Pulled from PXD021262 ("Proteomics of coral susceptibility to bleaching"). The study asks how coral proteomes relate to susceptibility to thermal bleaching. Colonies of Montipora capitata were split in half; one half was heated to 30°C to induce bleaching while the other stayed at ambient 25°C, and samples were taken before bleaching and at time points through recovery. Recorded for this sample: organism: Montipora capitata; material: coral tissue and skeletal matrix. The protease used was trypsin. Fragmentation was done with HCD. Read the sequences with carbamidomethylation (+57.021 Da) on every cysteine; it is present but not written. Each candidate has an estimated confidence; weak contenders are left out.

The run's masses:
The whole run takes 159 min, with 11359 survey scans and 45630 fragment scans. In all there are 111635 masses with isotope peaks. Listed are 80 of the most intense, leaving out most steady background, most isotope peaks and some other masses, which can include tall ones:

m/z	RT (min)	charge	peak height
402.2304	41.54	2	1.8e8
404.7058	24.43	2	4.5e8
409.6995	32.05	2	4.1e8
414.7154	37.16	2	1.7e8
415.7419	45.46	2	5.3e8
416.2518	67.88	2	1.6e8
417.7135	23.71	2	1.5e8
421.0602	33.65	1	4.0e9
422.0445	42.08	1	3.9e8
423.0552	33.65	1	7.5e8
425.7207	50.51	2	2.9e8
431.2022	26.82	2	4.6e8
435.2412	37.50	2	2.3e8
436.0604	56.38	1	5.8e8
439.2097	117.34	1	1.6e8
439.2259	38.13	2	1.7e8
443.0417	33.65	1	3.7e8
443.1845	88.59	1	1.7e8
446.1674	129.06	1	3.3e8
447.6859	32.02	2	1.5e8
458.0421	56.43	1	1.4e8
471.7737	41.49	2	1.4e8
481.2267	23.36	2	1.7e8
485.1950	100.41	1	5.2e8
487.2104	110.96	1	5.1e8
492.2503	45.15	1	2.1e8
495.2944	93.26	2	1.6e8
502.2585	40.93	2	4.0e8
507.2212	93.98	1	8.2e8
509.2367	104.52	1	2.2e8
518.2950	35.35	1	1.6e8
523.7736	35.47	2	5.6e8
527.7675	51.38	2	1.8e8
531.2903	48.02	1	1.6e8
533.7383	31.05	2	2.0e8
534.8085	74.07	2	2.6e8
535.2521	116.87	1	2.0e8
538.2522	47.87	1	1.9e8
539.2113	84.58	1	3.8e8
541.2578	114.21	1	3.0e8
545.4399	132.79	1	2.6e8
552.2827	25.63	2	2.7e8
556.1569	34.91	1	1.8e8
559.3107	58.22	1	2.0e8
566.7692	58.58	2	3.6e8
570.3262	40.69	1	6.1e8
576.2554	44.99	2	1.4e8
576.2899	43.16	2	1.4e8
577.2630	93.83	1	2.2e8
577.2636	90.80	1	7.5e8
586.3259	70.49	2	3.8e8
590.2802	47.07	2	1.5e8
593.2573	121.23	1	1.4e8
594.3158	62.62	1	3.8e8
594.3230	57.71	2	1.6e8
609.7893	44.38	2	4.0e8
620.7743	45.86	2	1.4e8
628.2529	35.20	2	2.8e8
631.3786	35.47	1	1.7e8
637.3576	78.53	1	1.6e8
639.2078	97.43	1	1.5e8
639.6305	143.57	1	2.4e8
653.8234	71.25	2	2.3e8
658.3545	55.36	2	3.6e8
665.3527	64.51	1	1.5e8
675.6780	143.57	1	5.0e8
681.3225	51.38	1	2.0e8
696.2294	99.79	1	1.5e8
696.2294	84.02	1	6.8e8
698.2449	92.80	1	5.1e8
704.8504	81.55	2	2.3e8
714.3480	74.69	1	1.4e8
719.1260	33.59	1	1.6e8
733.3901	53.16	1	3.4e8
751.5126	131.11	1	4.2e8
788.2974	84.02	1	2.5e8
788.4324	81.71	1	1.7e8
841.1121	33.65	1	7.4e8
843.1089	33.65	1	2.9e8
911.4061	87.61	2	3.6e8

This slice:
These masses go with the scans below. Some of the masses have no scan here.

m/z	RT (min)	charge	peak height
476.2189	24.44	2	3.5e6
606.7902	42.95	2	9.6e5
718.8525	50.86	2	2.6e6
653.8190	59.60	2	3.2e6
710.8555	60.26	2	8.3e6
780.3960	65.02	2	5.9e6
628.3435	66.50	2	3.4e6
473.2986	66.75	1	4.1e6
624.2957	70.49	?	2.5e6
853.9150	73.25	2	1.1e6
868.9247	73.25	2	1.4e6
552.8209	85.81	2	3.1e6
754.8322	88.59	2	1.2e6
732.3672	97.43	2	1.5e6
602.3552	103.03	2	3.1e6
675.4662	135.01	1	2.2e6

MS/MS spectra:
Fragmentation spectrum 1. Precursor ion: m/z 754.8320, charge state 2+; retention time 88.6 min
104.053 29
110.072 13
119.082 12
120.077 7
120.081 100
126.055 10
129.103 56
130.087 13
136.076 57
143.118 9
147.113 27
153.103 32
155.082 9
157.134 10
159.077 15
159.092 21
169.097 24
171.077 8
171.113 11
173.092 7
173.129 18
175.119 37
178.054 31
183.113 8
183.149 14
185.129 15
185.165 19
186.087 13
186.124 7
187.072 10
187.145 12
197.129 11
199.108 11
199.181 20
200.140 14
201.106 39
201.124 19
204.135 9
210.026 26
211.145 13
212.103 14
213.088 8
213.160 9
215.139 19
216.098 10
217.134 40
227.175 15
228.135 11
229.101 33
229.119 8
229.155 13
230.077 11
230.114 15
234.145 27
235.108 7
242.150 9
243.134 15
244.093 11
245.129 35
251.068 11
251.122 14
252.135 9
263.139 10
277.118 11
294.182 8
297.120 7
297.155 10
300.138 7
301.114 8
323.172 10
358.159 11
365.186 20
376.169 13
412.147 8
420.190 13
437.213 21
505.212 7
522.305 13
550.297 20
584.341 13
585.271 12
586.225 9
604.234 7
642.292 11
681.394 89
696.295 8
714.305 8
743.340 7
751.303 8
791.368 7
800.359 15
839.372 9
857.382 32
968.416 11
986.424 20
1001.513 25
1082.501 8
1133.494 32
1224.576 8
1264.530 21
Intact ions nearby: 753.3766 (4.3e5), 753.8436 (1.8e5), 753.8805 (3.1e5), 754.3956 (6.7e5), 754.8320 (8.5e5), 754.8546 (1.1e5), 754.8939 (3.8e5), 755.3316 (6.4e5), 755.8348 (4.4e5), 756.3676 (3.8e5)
Fragment annotation: 104.05 [imm. M], 120.08 [imm. F], 129.10 [y1-H2O], 130.09 [y1-NH3], 136.08 [imm. Y], 147.11 [y1], 216.10 [GGT internal], 217.13 [a2], 234.15 [y2], 244.09 [EGG internal], 245.13 [b2], 358.16 [b3-H2O], 365.19 [y3], 376.17 [b3], 420.19 [y9-H2O^2+], 505.21 [PMFE internal], 585.27 [y5], 642.29 [y6], 743.34 [y7], 800.36 [y8], 839.37 [y9-H2O], 857.38 [y9], 968.42 [y10-H2O], 986.42 [y10], 1133.49 [y11], 1264.53 [y12]
Rank 1: FPMFEGGTGGYMSK (prob. 0.99)

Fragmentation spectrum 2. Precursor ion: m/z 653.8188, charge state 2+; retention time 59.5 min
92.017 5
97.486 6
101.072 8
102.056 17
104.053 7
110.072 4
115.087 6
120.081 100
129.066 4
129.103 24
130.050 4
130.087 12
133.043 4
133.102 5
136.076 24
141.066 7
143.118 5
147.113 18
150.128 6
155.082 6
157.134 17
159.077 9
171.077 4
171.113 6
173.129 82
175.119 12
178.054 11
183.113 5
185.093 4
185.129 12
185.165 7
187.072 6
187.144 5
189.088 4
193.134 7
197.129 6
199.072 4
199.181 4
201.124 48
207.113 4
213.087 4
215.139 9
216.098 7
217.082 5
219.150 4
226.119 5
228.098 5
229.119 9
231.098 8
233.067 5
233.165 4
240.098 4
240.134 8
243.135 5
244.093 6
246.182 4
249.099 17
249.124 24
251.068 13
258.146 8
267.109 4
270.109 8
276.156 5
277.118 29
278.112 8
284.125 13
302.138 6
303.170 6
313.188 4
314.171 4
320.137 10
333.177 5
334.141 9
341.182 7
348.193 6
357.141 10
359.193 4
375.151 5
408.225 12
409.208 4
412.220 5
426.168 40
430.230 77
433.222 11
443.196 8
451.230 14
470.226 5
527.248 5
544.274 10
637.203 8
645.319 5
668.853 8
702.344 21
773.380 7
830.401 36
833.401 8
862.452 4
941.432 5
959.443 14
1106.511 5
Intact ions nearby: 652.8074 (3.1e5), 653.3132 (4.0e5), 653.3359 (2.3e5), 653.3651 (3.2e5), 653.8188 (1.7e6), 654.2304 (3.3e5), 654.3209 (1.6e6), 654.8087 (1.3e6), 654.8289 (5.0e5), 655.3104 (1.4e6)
Fragment annotation: 101.07 [GA-CO internal], 102.06 [imm. E], 120.08 [imm. F], 129.07 [GA internal], 129.10 [y1-H2O], 130.09 [y1-NH3], 141.07 [GT-H2O internal], 147.11 [y1], 155.08 [PG internal], 159.08 [GT internal], 173.13 [a2], 183.11 [b2-H2O], 187.07 [EG internal], 201.12 [b2], 216.10 [TN internal], 249.12 [FE-CO internal], 258.15 [y2-H2O], 276.16 [y2], 277.12 [FE internal], 284.13 [PGE internal], 333.18 [y3], 334.14 [FEG internal], 348.19 [b3], 412.22 [y4-H2O], 430.23 [y4], 527.25 [y5-NH3], 544.27 [y5], 645.32 [y6], 702.34 [y7], 773.38 [y8], 830.40 [y9], 941.43 [y10-H2O], 959.44 [y10], 1106.51 [y11]
Rank 1: SLFEGAGTNPGEK (prob. 0.99)

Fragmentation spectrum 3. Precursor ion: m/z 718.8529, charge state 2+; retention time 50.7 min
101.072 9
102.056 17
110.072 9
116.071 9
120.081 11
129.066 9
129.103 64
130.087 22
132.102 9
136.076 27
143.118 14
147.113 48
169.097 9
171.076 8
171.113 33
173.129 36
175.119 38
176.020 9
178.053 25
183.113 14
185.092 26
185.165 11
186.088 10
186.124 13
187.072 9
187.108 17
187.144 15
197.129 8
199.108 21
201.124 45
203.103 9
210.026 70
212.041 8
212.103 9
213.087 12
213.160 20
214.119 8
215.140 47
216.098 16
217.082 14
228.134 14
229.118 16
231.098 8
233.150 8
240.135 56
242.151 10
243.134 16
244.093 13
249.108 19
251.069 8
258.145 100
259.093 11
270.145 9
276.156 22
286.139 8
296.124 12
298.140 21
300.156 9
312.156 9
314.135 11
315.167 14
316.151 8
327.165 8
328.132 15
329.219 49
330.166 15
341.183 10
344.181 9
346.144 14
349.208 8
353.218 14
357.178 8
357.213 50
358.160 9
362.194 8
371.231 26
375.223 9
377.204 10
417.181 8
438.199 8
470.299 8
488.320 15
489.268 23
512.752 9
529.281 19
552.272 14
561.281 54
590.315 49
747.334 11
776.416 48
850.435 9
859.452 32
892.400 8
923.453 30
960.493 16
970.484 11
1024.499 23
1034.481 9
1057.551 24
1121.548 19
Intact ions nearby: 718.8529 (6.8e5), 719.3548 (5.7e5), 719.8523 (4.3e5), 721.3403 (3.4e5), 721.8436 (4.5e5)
Fragment annotation: 102.06 [imm. E], 129.10 [y1-H2O], 130.09 [y1-NH3], 147.11 [y1], 173.13 [a2], 183.11 [b2-H2O], 201.12 [b2], 258.15 [y2-H2O], 276.16 [y2], 296.12 [DPT-H2O internal], 298.14 [b3-H2O], 314.14 [DPT internal], 315.17 [VTN internal], 316.15 [b3], 328.13 [PTM(+15.99)-H2O internal], 346.14 [PTM(+15.99) internal], 357.21 [y3-H2O], 375.22 [y3], 489.27 [y4], 512.75 [y9^2+], 529.28 [y10-CH4SO^2+], 552.27 [y10-H2O^2+], 561.28 [y10^2+], 590.32 [y5], 776.42 [y7], 859.45 [y8-CH4SO], 923.45 [y8], 1024.50 [y9], 1057.55 [y10-CH4SO], 1121.55 [y10]
Rank 1: ISDPTM(+15.99)SVTNVEK (prob. 0.99)

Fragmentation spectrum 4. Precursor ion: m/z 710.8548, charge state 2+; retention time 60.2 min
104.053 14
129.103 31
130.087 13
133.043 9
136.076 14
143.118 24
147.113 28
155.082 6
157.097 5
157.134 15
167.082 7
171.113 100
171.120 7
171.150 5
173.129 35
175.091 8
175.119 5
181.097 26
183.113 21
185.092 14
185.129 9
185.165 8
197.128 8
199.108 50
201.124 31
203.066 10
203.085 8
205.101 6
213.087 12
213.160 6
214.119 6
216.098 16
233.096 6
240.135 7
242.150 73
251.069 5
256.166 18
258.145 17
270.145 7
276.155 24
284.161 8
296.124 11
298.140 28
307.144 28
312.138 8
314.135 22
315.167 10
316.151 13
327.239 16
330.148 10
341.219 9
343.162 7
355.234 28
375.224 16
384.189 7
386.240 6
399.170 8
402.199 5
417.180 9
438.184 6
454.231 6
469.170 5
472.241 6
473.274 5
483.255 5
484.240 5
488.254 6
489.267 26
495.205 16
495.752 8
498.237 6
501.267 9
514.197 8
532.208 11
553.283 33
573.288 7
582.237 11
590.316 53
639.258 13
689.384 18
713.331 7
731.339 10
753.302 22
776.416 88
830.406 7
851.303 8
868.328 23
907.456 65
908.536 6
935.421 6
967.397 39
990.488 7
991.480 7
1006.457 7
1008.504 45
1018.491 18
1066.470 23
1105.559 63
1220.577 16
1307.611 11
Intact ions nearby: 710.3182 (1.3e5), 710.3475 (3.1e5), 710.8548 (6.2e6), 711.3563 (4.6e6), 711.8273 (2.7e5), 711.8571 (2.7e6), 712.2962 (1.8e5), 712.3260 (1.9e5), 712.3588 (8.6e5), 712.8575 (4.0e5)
Compared with scan 3, the neutral mass is about 16.00 Da lighter. Recurring here: that scan's b2, b3, y1, y2, y3, y4, y5 and y7. Moved by the same mass, divided by the ion's charge: that scan's y8 to 907.46, y9 to 1008.50, y10 to 1105.56, y10^2+ to 553.28.
Fragment annotation: 104.05 [imm. M], 129.10 [y1-H2O], 130.09 [y1-NH3], 147.11 [y1], 171.11 [PT-CO internal], 173.13 [a2], 181.10 [PT-H2O internal], 183.11 [b2-H2O], 185.09 [DP-CO internal], 199.11 [PT internal], 201.12 [b2], 203.07 [SD internal], 205.10 [TM-CO internal], 213.09 [DP internal], 214.12 [NV internal], 216.10 [TN internal], 233.10 [TM internal], 258.15 [y2-H2O], 276.16 [y2], 296.12 [DPT-H2O internal], 298.14 [b3-H2O], 312.14 [PTM-H2O internal], 314.14 [DPT internal], 315.17 [VTN internal], 316.15 [b3], 330.15 [PTM internal], 343.16 [NVE internal], 375.22 [y3], 402.20 [SVTN internal], 417.18 [PTMS internal], 454.23 [y8^2+], 472.24 [y4-NH3], 489.27 [y4], 495.75 [y9-H2O^2+], 553.28 [y10^2+], 573.29 [y5-NH3], 590.32 [y5], 689.38 [y6], 776.42 [y7], 907.46 [y8], 990.49 [y9-H2O], 991.48 [y9-NH3], 1008.50 [y9], 1105.56 [y10], 1220.58 [y11], 1307.61 [y12]
Rank 1: ISDPTMSVTNVEK (prob. 0.99)

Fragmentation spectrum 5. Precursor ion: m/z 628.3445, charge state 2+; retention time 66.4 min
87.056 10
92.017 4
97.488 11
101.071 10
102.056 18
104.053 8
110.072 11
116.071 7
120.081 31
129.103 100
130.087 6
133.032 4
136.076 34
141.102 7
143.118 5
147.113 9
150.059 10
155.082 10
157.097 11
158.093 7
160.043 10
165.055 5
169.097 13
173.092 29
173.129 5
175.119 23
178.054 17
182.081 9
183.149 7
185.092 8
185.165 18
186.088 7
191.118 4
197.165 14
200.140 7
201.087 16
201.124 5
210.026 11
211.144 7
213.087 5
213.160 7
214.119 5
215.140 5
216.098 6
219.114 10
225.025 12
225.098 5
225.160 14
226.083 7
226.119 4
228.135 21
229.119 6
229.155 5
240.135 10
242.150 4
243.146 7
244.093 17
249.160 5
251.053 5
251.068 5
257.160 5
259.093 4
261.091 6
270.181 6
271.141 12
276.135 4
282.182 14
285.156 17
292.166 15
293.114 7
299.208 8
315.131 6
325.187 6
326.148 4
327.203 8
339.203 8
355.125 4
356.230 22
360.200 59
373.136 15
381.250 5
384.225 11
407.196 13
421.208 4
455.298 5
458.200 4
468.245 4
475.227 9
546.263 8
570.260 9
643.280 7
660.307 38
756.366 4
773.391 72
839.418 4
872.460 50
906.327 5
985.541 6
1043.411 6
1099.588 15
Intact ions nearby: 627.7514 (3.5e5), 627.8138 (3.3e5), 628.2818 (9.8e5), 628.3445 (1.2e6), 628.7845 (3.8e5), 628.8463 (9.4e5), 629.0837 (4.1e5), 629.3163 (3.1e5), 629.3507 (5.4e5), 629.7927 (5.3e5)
Fragment annotation: 87.06 [imm. N], 101.07 [imm. Q], 129.10 [a2], 157.10 [b2], 158.09 [y1-NH3], 175.12 [y1], 214.12 [b3], 228.14 [GGL internal], 243.15 [a4], 244.09 [ADG internal], 270.18 [GLV internal], 271.14 [b4], 327.20 [VIN internal], 356.23 [a5], 360.20 [y3], 384.23 [b5], 458.20 [y4-NH3], 475.23 [y4], 546.26 [y5], 643.28 [y6-NH3], 660.31 [y6], 756.37 [y7-NH3], 773.39 [y7], 872.46 [y8], 985.54 [y9], 1099.59 [y11]
Rank 1: GVGGLVINADGQR (prob. 0.90)

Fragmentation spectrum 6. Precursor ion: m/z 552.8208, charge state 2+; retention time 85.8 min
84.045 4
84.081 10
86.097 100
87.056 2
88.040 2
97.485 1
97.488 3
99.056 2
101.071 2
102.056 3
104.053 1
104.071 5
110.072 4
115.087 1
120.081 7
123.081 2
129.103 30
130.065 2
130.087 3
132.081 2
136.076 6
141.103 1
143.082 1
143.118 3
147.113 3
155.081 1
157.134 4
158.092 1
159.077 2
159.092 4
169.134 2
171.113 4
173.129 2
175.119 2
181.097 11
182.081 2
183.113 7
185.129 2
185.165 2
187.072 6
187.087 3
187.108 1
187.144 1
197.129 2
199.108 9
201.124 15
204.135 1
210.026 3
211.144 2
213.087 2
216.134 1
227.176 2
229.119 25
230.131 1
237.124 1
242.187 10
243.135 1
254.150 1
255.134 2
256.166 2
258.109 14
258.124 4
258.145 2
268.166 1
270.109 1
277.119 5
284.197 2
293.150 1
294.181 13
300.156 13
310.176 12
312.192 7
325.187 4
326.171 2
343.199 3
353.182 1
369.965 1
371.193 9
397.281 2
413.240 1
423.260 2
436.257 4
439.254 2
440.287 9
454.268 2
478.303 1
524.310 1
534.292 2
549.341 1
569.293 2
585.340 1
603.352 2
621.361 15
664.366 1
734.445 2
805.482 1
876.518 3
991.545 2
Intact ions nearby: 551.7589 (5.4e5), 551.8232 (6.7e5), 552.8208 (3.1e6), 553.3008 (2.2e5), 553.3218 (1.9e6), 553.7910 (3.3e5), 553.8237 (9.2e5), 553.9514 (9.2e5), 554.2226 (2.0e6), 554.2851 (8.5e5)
Fragment annotation: 84.08 [imm. K-NH3], 86.10 [imm. L/I], 88.04 [imm. D], 115.09 [AA-CO internal], 136.08 [imm. Y], 143.08 [AA internal], 157.13 [AL-CO internal], 159.08 [DA-CO internal], 171.11 [PT-CO internal], 181.10 [PT-H2O internal], 182.08 [y1], 185.13 [AL internal], 187.07 [DA internal], 199.11 [PT internal], 201.12 [a2], 211.14 [LP internal], 229.12 [b2], 242.19 [IK internal], 256.17 [AAL internal], 258.11 [DAA internal], 293.15 [y2-NH3], 294.18 [LPT-H2O internal], 300.16 [b3], 310.18 [y2], 312.19 [LPT internal], 343.20 [a4], 353.18 [b4-H2O], 371.19 [b4], 423.26 [y3], 440.29 [PTIK internal], 524.31 [y4], 603.35 [y5-H2O], 621.36 [y5], 664.37 [b7-H2O], 734.45 [y6], 805.48 [y7], 876.52 [y8], 991.55 [y9]
Rank 1: IDAALPTIKY (prob. 0.99)

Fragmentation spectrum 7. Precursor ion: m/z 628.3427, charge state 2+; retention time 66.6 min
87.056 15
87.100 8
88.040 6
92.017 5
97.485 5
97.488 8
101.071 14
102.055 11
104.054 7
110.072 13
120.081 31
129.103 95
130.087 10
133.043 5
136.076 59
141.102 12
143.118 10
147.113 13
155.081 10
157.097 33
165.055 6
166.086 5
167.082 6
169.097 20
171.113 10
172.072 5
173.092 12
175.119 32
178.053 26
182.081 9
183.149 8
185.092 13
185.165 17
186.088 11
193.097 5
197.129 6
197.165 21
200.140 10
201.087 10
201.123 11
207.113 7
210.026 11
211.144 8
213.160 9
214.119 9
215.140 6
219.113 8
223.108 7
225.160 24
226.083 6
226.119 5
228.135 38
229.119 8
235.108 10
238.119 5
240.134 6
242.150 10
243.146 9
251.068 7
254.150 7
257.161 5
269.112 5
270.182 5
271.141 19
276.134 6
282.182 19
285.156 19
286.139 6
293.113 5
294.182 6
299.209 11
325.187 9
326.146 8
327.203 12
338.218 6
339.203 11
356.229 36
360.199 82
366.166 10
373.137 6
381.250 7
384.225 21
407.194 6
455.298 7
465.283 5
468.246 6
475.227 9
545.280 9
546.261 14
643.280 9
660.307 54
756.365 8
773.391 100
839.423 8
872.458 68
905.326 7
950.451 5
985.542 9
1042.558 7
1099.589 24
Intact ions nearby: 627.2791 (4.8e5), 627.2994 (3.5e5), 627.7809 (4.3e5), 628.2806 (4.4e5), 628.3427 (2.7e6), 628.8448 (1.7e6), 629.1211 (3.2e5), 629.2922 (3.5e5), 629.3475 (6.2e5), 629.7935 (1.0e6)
Same precursor as scan 5 and at about the same time. The peaks in common include that scan's y3, y4, y5, y6, y7, y8, y9 and y11.
Fragment annotation: 87.06 [imm. N], 88.04 [imm. D], 101.07 [imm. Q], 129.10 [a2], 143.12 [GL-CO internal], 157.10 [b2], 171.11 [GL internal], 175.12 [y1], 185.17 [LV-CO internal], 186.09 [NA internal], 200.14 [IN-CO internal], 213.16 [LV internal], 214.12 [b3], 228.14 [IN internal], 243.15 [a4], 270.18 [GLV internal], 271.14 [b4], 327.20 [VIN internal], 356.23 [a5], 360.20 [y3], 384.23 [b5], 465.28 [b6-H2O], 475.23 [y4], 546.26 [y5], 643.28 [y6-NH3], 660.31 [y6], 756.37 [y7-NH3], 773.39 [y7], 872.46 [y8], 985.54 [y9], 1042.56 [y10], 1099.59 [y11]
Rank 1: GVGGLVINADGQR (prob. 0.90)

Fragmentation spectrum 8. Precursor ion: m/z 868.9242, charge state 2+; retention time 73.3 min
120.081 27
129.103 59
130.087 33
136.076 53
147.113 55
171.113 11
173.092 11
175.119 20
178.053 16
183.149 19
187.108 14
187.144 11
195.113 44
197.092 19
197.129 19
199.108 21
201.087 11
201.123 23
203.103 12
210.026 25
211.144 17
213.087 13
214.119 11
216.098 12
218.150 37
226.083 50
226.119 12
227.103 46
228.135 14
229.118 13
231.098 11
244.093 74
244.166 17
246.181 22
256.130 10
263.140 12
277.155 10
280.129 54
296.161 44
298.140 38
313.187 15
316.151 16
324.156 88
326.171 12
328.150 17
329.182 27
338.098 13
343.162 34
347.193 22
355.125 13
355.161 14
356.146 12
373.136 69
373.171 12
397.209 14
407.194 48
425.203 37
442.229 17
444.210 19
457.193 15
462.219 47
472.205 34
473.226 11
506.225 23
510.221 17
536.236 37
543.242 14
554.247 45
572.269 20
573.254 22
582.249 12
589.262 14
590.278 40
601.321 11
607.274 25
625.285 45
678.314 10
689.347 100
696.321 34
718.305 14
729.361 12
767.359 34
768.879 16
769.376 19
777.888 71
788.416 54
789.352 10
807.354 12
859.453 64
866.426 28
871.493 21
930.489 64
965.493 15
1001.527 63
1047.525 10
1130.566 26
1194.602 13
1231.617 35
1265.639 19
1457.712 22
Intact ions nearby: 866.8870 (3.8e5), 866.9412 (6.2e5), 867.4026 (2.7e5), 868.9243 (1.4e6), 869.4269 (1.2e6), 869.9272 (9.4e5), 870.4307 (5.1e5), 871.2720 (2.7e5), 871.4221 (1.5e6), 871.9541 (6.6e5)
Fragment annotation: 120.08 [imm. F], 129.10 [y1-H2O], 130.09 [y1-NH3], 147.11 [y1], 216.10 [a2], 226.08 [b2-H2O], 244.09 [b2], 246.18 [y2], 355.13 [b3-H2O], 373.14 [b3], 444.21 [a4], 472.21 [b4], 543.24 [b5], 1047.53 [y9], 1194.60 [y10], 1265.64 [y11]
Rank 1: (+42.01)-SNEVAFNSLEKDDVK (prob. 0.99)

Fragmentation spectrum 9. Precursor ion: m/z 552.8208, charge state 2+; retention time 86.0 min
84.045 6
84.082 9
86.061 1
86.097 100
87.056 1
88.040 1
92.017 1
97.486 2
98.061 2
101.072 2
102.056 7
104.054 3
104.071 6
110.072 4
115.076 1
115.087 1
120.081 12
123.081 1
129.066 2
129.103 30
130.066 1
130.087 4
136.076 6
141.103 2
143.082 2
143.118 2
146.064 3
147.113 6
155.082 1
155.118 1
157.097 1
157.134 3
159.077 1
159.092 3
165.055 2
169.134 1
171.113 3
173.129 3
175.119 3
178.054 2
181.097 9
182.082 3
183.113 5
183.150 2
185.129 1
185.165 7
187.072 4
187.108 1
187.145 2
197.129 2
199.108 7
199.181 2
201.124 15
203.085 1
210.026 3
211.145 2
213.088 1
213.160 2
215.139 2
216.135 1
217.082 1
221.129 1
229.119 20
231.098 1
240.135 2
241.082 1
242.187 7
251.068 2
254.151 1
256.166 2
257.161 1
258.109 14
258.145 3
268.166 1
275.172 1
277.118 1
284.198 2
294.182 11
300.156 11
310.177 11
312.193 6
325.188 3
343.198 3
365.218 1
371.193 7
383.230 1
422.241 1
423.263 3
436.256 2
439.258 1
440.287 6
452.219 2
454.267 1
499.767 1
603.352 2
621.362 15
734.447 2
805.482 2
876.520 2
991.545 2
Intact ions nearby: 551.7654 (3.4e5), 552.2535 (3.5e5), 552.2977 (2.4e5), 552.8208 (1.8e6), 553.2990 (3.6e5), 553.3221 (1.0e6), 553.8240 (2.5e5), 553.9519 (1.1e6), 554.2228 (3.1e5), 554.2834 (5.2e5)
The same precursor as scan 6 and at about the same time. Recurring here: that scan's y1, y2, y3, y5, y6, y7, y8 and y9.
Fragment annotation: 84.08 [imm. K-NH3], 86.10 [imm. L/I], 88.04 [imm. D], 115.09 [AA-CO internal], 136.08 [imm. Y], 143.08 [AA internal], 157.13 [AL-CO internal], 159.08 [DA-CO internal], 171.11 [PT-CO internal], 181.10 [PT-H2O internal], 182.08 [y1], 183.15 [LP-CO internal], 185.13 [AL internal], 187.07 [DA internal], 187.15 [TI-CO internal], 197.13 [TI-H2O internal], 199.11 [PT internal], 201.12 [a2], 211.15 [LP internal], 215.14 [TI internal], 229.12 [b2], 242.19 [IK internal], 256.17 [AAL internal], 258.11 [DAA internal], 294.18 [LPT-H2O internal], 300.16 [b3], 310.18 [y2], 312.19 [LPT internal], 343.20 [a4], 371.19 [b4], 383.23 [ALPT internal], 423.26 [y3], 440.29 [PTIK internal], 603.35 [y5-H2O], 621.36 [y5], 734.45 [y6], 805.48 [y7], 876.52 [y8], 991.55 [y9]
Rank 1: IDAALPTIKY (prob. 0.99)

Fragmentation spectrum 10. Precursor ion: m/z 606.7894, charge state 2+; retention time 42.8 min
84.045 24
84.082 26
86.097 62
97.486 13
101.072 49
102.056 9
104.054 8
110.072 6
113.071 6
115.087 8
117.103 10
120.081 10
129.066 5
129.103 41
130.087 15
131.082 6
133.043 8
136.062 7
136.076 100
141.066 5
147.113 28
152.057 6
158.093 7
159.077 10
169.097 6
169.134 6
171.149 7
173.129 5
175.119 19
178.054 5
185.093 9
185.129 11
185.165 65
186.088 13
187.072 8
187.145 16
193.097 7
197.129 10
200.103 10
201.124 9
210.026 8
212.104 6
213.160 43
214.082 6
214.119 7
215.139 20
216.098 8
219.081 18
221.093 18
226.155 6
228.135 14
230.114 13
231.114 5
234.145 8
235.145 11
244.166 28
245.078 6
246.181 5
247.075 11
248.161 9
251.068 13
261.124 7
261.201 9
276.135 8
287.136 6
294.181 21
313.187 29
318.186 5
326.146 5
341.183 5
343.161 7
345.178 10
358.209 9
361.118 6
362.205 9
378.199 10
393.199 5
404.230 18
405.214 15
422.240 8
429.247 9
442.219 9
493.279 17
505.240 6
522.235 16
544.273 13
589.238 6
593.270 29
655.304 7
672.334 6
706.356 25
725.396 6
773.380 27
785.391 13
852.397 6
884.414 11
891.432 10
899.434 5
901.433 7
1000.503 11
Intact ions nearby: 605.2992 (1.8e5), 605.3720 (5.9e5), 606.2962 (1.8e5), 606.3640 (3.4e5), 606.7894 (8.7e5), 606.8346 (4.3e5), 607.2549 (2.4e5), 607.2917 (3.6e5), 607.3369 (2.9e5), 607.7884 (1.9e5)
Fragment annotation: 84.05 [imm. Q-NH3], 84.08 [imm. K-NH3], 86.10 [imm. L/I], 101.07 [imm. Q], 129.10 [y1-H2O], 130.09 [y1-NH3], 133.04 [imm. C(cam)], 136.08 [imm. Y], 147.11 [y1], 193.10 [a2], 216.10 [GTG internal], 221.09 [b2], 248.16 [y2], 287.14 [TGQ internal], 313.19 [QLA internal], 345.18 [y3-NH3], 362.21 [y3], 522.24 [y4], 593.27 [y5], 706.36 [y6], 891.43 [y8]
Rank 1: YGTGQLACNTK (prob. 0.99)

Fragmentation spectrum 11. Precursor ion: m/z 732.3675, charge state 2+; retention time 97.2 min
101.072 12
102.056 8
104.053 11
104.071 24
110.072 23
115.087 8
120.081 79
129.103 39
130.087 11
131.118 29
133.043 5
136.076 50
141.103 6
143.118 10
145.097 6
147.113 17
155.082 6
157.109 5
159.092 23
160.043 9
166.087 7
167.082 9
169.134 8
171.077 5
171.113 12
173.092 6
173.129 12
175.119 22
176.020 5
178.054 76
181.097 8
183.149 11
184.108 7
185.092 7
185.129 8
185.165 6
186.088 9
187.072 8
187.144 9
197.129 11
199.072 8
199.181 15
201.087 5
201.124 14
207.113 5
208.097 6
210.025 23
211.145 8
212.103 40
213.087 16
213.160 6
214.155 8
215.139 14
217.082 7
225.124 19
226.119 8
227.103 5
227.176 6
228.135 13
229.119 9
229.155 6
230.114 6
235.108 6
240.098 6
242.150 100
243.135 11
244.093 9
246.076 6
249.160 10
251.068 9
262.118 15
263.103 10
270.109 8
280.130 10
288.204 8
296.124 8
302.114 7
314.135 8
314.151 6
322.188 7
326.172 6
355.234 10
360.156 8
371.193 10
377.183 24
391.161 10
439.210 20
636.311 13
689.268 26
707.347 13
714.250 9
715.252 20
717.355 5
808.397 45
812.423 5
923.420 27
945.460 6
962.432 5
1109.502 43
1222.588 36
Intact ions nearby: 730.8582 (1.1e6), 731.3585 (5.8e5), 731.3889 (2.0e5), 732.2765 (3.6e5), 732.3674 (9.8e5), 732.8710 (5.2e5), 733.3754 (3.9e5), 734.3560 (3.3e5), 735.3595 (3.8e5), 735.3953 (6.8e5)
Fragment annotation: 101.07 [imm. Q], 102.06 [imm. E], 120.08 [imm. F], 159.09 [imm. W], 166.09 [y1], 212.10 [TAG-H2O internal], 214.16 [a2], 225.12 [b2-NH3], 230.11 [TAG internal], 242.15 [b2], 322.19 [y2], 355.23 [b3], 636.31 [y5], 707.35 [y6], 808.40 [y7], 923.42 [y8], 1109.50 [y9], 1222.59 [y10]
Rank 1: LQIWDTAGQERF (prob. 0.50) / LQLWDTAGQERF (prob. 0.25) / IQLWDTAGQERF (prob. 0.25)

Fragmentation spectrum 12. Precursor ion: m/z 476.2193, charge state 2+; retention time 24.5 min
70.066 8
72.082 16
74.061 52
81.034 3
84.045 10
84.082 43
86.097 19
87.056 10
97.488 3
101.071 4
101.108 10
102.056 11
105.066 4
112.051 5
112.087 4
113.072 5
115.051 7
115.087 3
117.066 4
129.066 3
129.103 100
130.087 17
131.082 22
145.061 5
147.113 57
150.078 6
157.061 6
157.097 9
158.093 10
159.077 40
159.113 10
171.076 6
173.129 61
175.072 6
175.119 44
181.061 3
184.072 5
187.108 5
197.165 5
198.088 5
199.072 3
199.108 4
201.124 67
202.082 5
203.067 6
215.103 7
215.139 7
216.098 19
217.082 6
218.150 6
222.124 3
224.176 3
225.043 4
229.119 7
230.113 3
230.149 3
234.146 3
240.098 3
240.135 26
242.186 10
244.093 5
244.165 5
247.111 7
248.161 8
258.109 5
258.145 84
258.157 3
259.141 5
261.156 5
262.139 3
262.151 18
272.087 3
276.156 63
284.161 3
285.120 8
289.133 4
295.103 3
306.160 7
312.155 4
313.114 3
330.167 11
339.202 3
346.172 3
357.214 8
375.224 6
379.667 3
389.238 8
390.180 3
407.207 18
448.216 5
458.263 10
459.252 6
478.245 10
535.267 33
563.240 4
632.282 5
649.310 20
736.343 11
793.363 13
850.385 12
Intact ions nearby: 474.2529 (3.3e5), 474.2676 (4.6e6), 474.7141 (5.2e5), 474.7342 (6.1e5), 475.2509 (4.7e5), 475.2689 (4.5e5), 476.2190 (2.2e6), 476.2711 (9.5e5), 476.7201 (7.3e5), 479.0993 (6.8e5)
Fragment annotation: 74.06 [a1], 87.06 [imm. N], 112.09 [imm. R-NH3], 131.08 [a2], 158.09 [y1-NH3], 159.08 [b2], 175.12 [y1], 184.07 [GGS-H2O internal], 198.09 [b3-H2O], 202.08 [GGS internal], 216.10 [b3], 230.11 [GAT internal], 285.12 [b4-H2O], 289.13 [y2-NH3], 306.16 [y2], 390.18 [y3-NH3], 407.21 [y3], 478.25 [y4], 535.27 [y5], 632.28 [y6-NH3], 649.31 [y6], 736.34 [y7], 793.36 [y8], 850.39 [y9]
Rank 1: TGGSNGATMR (prob. 0.99)

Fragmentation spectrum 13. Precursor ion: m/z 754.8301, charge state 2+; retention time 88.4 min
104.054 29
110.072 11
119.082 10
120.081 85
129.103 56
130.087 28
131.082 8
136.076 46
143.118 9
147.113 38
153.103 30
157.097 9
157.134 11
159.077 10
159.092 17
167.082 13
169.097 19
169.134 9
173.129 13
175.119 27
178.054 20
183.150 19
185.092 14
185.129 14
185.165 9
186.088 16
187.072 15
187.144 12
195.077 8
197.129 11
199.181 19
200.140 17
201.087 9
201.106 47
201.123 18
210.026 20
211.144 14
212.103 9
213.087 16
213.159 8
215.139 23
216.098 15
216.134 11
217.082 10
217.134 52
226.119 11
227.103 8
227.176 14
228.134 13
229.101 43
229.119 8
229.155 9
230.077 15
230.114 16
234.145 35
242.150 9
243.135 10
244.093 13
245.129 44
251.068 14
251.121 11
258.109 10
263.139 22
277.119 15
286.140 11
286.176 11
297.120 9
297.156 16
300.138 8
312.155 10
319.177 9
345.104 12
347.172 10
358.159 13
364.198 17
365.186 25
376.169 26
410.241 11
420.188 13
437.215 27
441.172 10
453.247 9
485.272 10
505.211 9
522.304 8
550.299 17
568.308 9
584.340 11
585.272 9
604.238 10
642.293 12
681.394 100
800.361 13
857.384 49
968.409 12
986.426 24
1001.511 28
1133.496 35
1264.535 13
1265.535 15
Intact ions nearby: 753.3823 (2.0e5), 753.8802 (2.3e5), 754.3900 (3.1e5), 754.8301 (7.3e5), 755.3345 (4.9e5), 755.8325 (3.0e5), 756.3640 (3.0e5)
The same precursor as scan 1 and at about the same time. Shared peaks include scan 1's y3, y5, y6, y8, y9, y10, y11 and y12.
Fragment annotation: 104.05 [imm. M], 120.08 [imm. F], 129.10 [y1-H2O], 130.09 [y1-NH3], 136.08 [imm. Y], 147.11 [y1], 216.10 [GGT internal], 216.13 [y2-H2O], 217.13 [a2], 234.15 [y2], 244.09 [EGG internal], 245.13 [b2], 347.17 [y3-H2O], 358.16 [b3-H2O], 365.19 [y3], 376.17 [b3], 420.19 [y9-H2O^2+], 505.21 [PMFE internal], 585.27 [y5], 642.29 [y6], 800.36 [y8], 857.38 [y9], 968.41 [y10-H2O], 986.43 [y10], 1133.50 [y11], 1264.54 [y12], 1265.54 [y12 isotope]
Rank 1: FPMFEGGTGGYMSK (prob. 0.99)

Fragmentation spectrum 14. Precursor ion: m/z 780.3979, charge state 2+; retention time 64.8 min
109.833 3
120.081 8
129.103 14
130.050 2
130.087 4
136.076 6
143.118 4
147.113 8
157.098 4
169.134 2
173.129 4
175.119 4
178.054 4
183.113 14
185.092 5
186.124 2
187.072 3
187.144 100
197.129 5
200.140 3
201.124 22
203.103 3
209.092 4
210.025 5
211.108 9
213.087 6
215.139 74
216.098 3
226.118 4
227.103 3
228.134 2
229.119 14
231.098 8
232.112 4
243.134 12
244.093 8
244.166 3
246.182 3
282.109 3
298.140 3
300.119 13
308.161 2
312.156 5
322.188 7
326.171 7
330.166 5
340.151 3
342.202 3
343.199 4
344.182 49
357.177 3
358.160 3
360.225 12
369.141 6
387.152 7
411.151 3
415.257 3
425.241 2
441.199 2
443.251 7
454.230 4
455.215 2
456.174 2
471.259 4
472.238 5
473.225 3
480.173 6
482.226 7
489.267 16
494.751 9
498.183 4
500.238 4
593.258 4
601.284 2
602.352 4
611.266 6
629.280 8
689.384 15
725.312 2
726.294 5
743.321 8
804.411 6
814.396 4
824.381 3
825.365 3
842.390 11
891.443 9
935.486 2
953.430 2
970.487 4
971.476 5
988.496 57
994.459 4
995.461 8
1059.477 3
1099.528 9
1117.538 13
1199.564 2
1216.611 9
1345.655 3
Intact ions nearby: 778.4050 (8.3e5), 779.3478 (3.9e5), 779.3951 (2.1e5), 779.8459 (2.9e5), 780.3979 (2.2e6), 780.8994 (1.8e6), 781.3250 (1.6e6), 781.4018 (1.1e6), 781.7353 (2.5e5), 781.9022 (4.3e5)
Fragment annotation: 129.10 [y1-H2O], 130.09 [y1-NH3], 147.11 [y1], 157.10 [PS-CO internal], 173.13 [SI-CO internal], 183.11 [SI-H2O internal], 185.09 [PS internal], 187.14 [a2], 197.13 [b2-H2O], 201.12 [SI internal], 209.09 [EP-H2O internal], 211.11 [EV-H2O internal], 215.14 [b2], 216.10 [EN-CO internal], 227.10 [EP internal], 229.12 [EV internal], 243.13 [LE internal], 244.09 [EN internal], 246.18 [y2], 282.11 [PSD-H2O internal], 300.12 [PSD internal], 312.16 [SIE-H2O internal], 326.17 [b3-H2O], 330.17 [SIE internal], 340.15 [EVE-H2O internal], 342.20 [LEV internal], 343.20 [y3-NH3], 344.18 [b3], 357.18 [IEN internal], 358.16 [EVE internal], 360.23 [y3], 387.15 [PSDS internal], 415.26 [a4], 425.24 [b4-H2O], 443.25 [b4], 455.22 [EVEP internal], 471.26 [y4-H2O], 472.24 [y4-NH3], 489.27 [y4], 494.75 [y9^2+], 500.24 [PSDSI internal], 602.35 [y5], 629.28 [PSDSIE internal], 689.38 [y6], 804.41 [y7], 891.44 [y8], 970.49 [y9-H2O], 971.48 [y9-NH3], 988.50 [y9], 1099.53 [y10-H2O], 1117.54 [y10], 1216.61 [y11], 1345.66 [y12]
Rank 1: TLEVEPSDSIENVK (prob. 0.99)

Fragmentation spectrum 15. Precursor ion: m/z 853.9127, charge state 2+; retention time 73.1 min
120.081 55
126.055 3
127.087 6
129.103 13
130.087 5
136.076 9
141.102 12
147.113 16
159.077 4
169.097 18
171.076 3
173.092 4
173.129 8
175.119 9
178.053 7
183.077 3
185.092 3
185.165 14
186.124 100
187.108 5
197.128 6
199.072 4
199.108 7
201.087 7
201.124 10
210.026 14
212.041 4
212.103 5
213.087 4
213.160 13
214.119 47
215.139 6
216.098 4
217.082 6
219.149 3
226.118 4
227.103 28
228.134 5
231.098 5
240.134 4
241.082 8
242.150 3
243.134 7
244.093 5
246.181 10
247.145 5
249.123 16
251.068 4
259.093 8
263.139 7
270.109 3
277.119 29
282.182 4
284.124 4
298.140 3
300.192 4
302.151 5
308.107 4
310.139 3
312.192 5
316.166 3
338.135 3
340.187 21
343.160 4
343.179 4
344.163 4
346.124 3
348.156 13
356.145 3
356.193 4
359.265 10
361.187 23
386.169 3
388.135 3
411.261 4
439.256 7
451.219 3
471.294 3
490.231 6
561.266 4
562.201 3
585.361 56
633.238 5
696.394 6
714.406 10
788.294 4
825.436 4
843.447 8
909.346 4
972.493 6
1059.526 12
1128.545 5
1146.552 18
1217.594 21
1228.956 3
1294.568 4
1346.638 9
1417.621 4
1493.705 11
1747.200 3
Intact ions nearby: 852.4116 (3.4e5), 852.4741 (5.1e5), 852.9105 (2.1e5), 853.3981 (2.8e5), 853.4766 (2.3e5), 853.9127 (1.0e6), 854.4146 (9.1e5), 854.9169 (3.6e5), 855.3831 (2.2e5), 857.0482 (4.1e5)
Fragment annotation: 120.08 [imm. F], 129.10 [y1-H2O], 130.09 [y1-NH3], 147.11 [y1], 159.08 [AS internal], 173.09 [EA-CO internal], 183.08 [EA-H2O internal], 185.17 [IV-CO internal], 186.12 [a2], 199.07 [SE-H2O internal], 199.11 [EP-CO internal], 201.09 [EA internal], 213.16 [IV internal], 214.12 [b2], 215.14 [EI-CO internal], 217.08 [SE internal], 219.15 [VF-CO internal], 227.10 [EP internal], 231.10 [EE-CO internal], 241.08 [EE-H2O internal], 243.13 [EI internal], 246.18 [y2], 247.15 [VF internal], 249.12 [FE-CO internal], 259.09 [EE internal], 277.12 [FE internal], 338.14 [EEP-H2O internal], 340.19 [PEI internal], 343.18 [b3-H2O], 344.16 [b3-NH3], 346.12 [SEE internal], 348.16 [FEA internal], 356.15 [EEP internal], 359.27 [y3], 361.19 [b3], 388.14 [EEE internal], 439.26 [PEIV internal], 490.23 [b4], 561.27 [b5], 585.36 [y5], 696.39 [y6-H2O], 714.41 [y6], 825.44 [y7-H2O], 843.45 [y7], 972.49 [y8], 1059.53 [y9], 1128.55 [y10-H2O], 1146.55 [y10], 1217.59 [y11], 1346.64 [y12], 1493.71 [y13]
Rank 1: NVFEASSEEEPEIVK (prob. 0.99)

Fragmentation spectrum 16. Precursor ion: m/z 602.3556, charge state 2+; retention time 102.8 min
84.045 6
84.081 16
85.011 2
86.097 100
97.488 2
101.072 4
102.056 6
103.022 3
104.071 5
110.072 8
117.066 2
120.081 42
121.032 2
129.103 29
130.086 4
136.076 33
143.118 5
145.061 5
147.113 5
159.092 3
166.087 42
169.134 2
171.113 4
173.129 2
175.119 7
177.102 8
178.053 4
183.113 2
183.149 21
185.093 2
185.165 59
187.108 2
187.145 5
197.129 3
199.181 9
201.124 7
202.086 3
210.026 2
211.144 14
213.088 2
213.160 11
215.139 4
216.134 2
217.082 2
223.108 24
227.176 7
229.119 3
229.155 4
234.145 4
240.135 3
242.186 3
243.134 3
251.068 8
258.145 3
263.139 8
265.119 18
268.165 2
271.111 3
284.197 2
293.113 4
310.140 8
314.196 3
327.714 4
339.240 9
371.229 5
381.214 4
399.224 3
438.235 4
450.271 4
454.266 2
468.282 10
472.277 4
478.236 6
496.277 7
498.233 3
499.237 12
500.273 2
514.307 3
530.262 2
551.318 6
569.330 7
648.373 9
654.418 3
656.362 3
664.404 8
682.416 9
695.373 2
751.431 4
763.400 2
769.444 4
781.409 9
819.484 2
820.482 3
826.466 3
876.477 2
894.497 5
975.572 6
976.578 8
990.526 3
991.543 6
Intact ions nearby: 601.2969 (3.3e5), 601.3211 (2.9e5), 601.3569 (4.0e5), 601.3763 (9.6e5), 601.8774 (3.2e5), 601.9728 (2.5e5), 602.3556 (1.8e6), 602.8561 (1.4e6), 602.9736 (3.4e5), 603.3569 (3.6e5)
Fragment annotation: 84.05 [imm. E-H2O], 84.08 [imm. K-NH3], 86.10 [imm. L/I], 102.06 [imm. E], 120.08 [imm. F], 166.09 [y1], 185.17 [a2], 213.16 [b2], 223.11 [y2], 240.14 [ISG-H2O internal], 258.15 [ISG internal], 310.14 [y3], 339.24 [PLK internal], 371.23 [LKE internal], 468.28 [PLKE internal], 472.28 [LKET internal], 496.28 [y9^2+], 569.33 [PLKET internal], 682.42 [PLKETI internal], 763.40 [y7-H2O], 781.41 [y7], 876.48 [y8-H2O], 894.50 [y8], 991.54 [y9]
Rank 1: LVPLKETISGF (prob. 0.98)

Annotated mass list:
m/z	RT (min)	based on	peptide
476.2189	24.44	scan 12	TGGSNGATMR
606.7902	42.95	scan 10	YGTGQLACNTK
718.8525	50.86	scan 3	ISDPTM(+15.99)SVTNVEK
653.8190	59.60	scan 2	SLFEGAGTNPGEK
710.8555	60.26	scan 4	ISDPTMSVTNVEK
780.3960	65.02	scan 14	TLEVEPSDSIENVK
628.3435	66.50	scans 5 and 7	GVGGLVINADGQR
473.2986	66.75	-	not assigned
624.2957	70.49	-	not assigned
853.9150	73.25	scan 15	NVFEASSEEEPEIVK
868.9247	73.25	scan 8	(+42.01)-SNEVAFNSLEKDDVK
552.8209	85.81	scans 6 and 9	IDAALPTIKY
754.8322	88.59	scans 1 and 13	FPMFEGGTGGYMSK
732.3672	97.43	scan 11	LQIWDTAGQERF (I or L uncertain)
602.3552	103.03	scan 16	LVPLKETISGF
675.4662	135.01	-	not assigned